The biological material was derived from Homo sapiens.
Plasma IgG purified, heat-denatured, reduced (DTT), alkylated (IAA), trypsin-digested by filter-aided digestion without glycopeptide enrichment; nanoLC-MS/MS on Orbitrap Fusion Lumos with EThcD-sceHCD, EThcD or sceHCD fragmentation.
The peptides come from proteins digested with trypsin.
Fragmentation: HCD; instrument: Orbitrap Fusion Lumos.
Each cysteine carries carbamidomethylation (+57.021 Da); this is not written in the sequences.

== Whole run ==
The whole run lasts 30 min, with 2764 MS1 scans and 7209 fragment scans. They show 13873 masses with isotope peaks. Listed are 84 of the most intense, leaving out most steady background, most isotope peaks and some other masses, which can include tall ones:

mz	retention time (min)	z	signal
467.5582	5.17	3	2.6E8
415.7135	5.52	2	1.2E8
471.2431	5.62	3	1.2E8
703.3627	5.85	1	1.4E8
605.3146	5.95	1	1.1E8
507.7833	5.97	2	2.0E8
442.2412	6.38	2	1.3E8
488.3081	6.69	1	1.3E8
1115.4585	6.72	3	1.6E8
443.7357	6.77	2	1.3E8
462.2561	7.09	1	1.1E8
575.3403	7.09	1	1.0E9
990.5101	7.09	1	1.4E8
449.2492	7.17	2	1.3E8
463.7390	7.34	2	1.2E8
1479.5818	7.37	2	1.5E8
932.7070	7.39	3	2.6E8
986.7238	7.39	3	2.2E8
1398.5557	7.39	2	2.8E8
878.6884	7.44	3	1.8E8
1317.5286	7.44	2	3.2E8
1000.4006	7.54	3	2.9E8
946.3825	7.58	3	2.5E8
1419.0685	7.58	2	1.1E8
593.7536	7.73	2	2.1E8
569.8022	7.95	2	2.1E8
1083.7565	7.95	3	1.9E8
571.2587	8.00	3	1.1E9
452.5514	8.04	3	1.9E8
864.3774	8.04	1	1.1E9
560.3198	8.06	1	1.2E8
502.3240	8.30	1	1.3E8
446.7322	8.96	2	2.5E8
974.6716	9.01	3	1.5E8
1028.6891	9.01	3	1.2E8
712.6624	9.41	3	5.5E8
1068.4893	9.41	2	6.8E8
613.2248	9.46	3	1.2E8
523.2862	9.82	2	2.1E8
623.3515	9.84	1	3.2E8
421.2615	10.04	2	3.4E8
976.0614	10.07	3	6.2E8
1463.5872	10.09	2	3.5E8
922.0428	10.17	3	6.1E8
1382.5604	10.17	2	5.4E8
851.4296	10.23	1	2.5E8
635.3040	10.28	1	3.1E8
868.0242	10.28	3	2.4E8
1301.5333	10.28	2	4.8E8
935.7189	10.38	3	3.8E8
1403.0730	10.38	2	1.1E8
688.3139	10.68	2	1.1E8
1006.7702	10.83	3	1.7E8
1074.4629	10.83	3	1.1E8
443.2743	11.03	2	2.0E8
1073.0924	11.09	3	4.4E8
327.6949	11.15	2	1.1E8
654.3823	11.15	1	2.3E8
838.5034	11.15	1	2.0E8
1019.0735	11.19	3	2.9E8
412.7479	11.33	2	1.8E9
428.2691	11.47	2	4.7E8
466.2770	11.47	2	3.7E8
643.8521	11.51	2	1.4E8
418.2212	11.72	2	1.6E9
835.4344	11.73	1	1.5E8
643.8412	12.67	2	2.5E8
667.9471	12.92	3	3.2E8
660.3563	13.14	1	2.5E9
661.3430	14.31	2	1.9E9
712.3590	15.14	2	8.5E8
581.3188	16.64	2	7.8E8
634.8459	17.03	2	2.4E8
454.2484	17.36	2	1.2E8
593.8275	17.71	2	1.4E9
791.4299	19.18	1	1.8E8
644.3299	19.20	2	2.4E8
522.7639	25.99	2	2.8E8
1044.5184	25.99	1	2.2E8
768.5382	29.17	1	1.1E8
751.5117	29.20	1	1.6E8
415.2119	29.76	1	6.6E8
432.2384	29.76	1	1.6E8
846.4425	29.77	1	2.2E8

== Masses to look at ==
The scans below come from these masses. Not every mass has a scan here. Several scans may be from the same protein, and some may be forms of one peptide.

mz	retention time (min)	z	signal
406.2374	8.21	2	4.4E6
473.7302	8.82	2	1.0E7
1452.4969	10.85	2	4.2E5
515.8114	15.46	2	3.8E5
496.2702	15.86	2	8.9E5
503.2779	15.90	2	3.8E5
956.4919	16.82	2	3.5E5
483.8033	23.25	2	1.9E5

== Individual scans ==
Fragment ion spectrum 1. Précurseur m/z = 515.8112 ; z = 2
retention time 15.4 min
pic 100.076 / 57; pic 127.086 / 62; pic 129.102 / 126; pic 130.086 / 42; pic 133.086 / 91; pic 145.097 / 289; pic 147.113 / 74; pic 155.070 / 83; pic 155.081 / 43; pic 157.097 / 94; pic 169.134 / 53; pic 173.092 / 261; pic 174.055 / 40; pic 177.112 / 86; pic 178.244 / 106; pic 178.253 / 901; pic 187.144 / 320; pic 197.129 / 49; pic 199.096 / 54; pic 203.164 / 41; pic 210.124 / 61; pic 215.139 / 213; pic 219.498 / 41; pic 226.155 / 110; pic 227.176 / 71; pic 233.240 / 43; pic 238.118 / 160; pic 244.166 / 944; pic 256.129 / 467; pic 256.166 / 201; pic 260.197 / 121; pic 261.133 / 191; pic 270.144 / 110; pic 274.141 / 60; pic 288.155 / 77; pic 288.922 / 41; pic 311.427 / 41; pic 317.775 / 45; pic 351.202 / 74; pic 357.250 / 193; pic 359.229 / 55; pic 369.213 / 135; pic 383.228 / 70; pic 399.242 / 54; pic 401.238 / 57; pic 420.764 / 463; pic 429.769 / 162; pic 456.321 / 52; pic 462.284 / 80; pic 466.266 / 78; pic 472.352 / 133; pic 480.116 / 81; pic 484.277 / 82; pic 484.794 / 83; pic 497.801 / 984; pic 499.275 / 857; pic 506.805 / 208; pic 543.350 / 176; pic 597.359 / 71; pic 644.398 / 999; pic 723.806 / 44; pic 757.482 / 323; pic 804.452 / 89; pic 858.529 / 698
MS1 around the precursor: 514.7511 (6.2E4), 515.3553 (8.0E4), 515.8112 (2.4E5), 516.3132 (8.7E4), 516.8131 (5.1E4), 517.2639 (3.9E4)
Peak identities: y1-H2O 129.10, y1-NH3 130.09, a2 145.10, y1 147.11, b2-H2O 155.08, b2 173.09, internal TI-CO 187.14, internal TI-H2O 197.13, internal TI 215.14, y2-H2O 226.16, y2 244.17, b3-H2O 256.13, internal TSV-H2O 270.14, b3 274.14, internal TSV 288.16, y3 357.25, b4-H2O 369.21, internal ITSV 401.24, y8-H2O++ 420.76, y8++ 429.77, y4 456.32, precursor-H2O++ 506.81, y5 543.35, y6 644.40, y7 757.48, y8 858.53
Peptide: ATTITSVLPK
Confidence in the match: secure

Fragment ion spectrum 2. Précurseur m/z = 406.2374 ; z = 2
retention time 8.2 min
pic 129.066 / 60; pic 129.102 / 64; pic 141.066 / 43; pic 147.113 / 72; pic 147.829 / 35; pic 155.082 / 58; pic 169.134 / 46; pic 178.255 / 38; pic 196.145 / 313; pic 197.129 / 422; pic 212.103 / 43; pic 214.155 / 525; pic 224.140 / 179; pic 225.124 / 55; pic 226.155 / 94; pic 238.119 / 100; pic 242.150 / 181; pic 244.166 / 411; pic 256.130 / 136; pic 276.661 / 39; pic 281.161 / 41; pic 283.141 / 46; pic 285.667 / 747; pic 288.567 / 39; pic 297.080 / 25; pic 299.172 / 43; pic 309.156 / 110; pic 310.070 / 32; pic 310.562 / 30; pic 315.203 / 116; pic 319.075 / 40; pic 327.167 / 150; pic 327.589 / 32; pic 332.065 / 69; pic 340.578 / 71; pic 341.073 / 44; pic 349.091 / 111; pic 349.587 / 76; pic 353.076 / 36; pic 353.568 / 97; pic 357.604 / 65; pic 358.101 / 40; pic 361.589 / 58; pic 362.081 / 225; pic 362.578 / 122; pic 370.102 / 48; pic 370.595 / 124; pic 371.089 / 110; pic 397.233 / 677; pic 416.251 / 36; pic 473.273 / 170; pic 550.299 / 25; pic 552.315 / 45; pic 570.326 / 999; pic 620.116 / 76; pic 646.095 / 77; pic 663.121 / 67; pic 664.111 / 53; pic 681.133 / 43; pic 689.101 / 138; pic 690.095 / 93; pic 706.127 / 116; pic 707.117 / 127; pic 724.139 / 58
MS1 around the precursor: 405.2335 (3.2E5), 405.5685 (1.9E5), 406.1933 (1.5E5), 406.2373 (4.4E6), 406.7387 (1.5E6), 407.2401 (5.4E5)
Peak identities: y1-H2O 129.10, y1 147.11, internal PG 155.08, a2 214.16, b2-H2O 224.14, b2-NH3 225.12, y2-H2O 226.16, internal PGT-H2O 238.12, b2 242.15, y2 244.17, internal PGT 256.13, y6-H2O++ 276.66, y6++ 285.67, y3 315.20, internal PGTA 327.17, precursor-H2O++ 397.23, y4 416.25, y5 473.27, b6-H2O 550.30, y6-H2O 552.32, y6 570.33
Peptide: QLPGTAPK
Confidence in the match: secure

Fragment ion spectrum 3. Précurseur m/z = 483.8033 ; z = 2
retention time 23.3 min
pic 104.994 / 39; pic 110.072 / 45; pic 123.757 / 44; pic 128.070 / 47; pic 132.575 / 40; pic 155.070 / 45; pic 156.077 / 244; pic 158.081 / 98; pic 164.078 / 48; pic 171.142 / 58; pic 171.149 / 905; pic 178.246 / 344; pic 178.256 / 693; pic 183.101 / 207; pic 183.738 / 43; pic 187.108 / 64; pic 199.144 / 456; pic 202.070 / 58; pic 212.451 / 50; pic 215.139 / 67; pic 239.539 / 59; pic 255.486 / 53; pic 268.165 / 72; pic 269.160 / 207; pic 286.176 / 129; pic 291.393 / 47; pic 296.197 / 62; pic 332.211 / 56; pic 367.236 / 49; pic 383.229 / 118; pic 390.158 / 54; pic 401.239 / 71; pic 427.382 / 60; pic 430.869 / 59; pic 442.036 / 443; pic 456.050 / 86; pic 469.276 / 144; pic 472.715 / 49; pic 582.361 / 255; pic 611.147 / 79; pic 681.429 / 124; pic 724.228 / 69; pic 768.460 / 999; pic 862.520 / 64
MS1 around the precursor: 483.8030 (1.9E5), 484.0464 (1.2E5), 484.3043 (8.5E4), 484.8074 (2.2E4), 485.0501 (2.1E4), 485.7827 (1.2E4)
Peak identities: imm(H) 110.07, y1 156.08, a2 171.15, internal VS 187.11, b2 199.14, internal LT 215.14, b3-H2O 268.17, y2 269.16, b3 286.18, y6-H2O++ 332.21, b4-H2O 367.24, internal SVLT 401.24, y4 469.28, y5 582.36, y6 681.43, y7 768.46
Peptide: VVSVLTVLH
Confidence in the match: secure

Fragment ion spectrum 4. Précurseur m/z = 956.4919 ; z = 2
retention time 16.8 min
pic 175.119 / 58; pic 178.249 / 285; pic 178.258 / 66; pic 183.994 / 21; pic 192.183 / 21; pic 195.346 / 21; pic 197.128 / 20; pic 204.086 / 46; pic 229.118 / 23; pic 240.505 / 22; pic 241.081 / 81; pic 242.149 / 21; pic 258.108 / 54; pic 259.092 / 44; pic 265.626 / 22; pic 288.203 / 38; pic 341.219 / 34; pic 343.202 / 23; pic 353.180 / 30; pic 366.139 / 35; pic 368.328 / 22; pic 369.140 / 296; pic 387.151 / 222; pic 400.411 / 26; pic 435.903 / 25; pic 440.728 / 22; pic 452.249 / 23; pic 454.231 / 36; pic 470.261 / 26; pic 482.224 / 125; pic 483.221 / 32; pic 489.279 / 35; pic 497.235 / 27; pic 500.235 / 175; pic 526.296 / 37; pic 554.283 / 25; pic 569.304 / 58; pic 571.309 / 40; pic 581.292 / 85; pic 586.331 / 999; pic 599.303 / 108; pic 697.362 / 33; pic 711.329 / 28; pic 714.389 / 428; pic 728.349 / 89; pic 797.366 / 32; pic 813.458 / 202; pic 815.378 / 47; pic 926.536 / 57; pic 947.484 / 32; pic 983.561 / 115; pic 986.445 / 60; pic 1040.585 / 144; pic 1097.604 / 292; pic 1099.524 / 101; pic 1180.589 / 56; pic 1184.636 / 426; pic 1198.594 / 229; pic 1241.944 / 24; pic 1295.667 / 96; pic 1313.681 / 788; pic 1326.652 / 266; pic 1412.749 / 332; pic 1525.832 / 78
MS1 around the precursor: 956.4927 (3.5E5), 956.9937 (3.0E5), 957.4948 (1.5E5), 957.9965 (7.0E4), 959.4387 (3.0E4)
Peak identities: none
Peptide: unassigned

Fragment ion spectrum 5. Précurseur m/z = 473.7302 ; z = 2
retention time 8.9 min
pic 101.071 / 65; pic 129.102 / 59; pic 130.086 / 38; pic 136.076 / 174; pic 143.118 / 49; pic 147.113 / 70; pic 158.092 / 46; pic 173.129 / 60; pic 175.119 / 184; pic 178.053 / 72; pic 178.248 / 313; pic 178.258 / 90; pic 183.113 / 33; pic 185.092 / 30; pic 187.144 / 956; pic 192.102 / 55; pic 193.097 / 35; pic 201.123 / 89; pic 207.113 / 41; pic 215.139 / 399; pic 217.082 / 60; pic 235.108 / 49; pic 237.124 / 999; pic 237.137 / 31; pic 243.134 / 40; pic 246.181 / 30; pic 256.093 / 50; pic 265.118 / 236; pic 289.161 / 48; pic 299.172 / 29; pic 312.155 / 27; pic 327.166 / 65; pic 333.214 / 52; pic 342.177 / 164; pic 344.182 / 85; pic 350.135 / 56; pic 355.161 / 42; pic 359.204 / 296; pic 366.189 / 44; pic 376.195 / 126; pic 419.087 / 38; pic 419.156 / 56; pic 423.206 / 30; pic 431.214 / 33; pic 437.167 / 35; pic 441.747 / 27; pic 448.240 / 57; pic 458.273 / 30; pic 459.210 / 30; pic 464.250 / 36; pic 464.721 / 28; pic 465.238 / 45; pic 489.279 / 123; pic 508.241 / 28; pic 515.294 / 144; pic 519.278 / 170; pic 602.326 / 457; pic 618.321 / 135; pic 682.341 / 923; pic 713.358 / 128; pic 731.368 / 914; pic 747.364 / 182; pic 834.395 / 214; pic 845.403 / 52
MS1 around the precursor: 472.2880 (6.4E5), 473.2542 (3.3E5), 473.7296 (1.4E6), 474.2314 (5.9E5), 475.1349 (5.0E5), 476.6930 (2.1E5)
Peak identities: y1-H2O 129.10, y1-NH3 130.09, imm(Y) 136.08, y1 147.11, a2 237.12, y2 246.18, b2 265.12, y3 333.21, internal YAD 350.14, y7++ 423.21, y4-NH3 431.21, internal YADS 437.17, y4 448.24, precursor-H2O++ 464.72, y5 519.28, y6 682.34, y7 845.40
Peptide: TYYADSVK
Confidence in the match: secure

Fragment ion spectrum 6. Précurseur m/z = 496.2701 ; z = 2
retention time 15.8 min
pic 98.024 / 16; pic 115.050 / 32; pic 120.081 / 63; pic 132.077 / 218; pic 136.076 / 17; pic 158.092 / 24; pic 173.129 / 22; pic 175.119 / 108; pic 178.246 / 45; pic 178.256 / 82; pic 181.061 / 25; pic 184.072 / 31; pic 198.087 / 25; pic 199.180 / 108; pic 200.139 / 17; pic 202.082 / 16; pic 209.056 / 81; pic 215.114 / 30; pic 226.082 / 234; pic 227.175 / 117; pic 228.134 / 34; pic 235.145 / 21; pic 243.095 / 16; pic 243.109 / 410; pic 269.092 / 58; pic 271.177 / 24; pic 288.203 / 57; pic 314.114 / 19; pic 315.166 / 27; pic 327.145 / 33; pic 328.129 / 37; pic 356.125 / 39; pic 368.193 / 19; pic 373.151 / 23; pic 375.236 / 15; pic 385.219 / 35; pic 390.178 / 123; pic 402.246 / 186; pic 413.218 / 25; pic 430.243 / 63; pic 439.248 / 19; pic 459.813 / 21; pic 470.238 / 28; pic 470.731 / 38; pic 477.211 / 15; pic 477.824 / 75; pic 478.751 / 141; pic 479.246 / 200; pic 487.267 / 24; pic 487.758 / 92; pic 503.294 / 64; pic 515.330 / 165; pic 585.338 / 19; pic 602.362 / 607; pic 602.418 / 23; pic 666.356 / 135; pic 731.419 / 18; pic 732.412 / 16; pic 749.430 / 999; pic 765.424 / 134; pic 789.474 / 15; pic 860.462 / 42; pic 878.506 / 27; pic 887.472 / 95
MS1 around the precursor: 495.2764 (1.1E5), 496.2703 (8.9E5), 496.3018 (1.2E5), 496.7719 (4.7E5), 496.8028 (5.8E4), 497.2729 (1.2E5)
Peak identities: imm(F) 120.08, y1-NH3 158.09, y1 175.12, internal LN-CO 200.14, a2 215.11, b2-NH3 226.08, internal LN 228.13, b2 243.11, y2-NH3 271.18, y2 288.20, internal SLN 315.17, b3-NH3 373.15, y3-NH3 385.22, b3 390.18, y3 402.25, y7-H2O++ 430.24, y7++ 439.25, b4 477.21, precursor-H2O++ 487.27, precursor-NH3++ 487.76, y4 515.33, y5-NH3 585.34, y5 602.36, y6-H2O 731.42, y6 749.43, y7-NH3 860.46
Peptide: NQFSLNLR
Confidence in the match: secure

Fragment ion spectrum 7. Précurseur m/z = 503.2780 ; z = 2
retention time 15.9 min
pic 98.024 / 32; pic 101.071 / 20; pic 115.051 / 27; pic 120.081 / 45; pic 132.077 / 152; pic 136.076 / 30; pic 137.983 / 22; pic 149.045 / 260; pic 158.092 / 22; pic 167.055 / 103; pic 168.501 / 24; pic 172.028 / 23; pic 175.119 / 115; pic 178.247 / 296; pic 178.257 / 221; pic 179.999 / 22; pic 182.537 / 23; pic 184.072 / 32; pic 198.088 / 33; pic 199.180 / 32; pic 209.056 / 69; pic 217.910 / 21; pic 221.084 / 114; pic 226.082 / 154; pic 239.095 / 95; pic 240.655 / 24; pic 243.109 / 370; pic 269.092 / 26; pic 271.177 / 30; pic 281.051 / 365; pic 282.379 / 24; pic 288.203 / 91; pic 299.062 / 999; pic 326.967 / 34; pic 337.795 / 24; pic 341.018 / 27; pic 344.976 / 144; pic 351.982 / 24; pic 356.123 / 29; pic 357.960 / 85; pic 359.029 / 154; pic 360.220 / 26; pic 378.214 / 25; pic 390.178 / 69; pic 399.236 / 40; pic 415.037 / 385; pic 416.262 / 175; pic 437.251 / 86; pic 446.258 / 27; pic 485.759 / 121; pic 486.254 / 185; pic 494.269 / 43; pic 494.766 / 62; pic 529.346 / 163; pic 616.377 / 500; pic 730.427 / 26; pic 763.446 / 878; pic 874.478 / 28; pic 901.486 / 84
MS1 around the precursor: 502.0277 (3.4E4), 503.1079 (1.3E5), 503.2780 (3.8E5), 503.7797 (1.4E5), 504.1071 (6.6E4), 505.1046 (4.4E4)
Peak identities: none
Peptide: no peptide assigned

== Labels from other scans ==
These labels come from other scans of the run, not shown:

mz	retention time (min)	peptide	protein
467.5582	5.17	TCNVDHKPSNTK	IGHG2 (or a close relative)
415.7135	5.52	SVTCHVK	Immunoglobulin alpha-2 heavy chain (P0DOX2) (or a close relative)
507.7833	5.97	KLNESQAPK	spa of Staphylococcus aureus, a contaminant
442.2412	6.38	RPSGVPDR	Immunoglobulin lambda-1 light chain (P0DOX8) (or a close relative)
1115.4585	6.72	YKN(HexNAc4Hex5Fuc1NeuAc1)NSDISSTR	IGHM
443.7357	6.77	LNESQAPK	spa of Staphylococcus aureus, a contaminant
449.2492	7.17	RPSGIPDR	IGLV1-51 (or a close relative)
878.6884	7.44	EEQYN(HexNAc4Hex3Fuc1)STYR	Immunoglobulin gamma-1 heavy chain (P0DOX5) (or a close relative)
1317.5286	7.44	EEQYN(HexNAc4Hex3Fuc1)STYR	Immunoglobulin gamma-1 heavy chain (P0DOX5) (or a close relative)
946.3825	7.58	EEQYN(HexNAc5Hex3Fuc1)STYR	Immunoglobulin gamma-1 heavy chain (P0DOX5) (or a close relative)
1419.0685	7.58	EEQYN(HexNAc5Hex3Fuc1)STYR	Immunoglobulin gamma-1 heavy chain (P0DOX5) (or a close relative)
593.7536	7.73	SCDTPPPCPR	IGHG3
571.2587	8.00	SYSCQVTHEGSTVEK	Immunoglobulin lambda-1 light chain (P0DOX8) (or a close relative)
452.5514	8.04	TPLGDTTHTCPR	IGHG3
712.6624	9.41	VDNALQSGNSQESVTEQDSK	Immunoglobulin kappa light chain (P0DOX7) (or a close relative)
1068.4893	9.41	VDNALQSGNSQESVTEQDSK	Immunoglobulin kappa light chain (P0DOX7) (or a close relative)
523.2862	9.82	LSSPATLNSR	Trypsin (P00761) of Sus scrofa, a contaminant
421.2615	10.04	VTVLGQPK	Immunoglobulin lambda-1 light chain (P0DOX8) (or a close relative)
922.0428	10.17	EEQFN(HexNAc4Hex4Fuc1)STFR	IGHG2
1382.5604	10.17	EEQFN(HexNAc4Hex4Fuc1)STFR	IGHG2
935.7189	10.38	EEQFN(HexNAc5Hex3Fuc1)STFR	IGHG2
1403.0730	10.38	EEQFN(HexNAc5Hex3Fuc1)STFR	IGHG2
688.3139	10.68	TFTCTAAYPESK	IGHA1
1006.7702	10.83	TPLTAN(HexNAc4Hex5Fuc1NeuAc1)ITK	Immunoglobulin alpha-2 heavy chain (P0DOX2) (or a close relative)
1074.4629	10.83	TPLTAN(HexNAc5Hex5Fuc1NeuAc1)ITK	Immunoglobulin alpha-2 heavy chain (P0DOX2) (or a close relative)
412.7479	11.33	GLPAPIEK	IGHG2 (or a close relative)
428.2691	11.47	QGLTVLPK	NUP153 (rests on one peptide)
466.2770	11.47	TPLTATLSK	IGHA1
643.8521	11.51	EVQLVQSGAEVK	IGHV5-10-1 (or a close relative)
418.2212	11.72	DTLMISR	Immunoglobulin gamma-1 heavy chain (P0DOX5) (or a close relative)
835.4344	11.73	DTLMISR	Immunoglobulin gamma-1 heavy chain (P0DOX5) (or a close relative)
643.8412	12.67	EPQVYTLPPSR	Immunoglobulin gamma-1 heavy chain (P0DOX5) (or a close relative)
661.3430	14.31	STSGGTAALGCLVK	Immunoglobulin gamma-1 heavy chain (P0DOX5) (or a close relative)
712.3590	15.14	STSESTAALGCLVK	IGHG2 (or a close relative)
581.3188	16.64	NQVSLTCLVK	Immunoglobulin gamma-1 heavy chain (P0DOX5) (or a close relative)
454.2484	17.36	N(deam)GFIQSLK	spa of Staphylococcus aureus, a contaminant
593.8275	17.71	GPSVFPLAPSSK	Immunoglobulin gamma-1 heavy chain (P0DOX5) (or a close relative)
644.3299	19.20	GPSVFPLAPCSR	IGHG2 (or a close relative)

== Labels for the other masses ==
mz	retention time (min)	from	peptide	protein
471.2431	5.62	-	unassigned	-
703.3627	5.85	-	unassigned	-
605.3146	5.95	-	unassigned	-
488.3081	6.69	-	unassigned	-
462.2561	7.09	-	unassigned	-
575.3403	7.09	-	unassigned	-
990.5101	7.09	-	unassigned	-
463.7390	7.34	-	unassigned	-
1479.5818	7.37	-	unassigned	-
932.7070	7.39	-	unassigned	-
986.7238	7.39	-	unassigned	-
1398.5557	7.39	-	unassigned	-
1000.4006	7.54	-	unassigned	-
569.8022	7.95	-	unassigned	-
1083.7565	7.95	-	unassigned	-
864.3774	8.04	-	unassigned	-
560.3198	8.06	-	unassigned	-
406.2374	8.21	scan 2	QLPGTAPK	IGLV1-47 (or a close relative)
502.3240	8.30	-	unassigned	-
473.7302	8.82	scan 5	TYYADSVK	Immunoglobulin alpha-2 heavy chain (P0DOX2) (or a close relative)
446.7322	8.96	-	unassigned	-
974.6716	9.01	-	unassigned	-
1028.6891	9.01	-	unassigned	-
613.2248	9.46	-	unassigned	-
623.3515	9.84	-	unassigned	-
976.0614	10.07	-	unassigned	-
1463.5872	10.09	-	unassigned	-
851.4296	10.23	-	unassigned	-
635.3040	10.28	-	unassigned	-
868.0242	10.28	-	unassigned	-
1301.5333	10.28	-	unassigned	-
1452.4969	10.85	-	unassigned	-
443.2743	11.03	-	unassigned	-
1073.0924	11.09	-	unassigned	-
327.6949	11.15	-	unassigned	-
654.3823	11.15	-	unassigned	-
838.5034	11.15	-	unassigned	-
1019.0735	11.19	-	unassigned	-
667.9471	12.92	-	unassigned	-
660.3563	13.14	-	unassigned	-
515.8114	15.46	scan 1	ATTITSVLPK	CPS1
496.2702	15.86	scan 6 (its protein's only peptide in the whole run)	NQFSLNLR	Immunoglobulin delta heavy chain (P0DOX3) (rests on one peptide)
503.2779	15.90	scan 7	unassigned	-
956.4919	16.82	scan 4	unassigned	-
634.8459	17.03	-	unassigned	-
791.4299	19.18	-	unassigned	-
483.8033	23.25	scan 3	VVSVLTVLH	Immunoglobulin gamma-1 heavy chain (P0DOX5) (or a close relative)
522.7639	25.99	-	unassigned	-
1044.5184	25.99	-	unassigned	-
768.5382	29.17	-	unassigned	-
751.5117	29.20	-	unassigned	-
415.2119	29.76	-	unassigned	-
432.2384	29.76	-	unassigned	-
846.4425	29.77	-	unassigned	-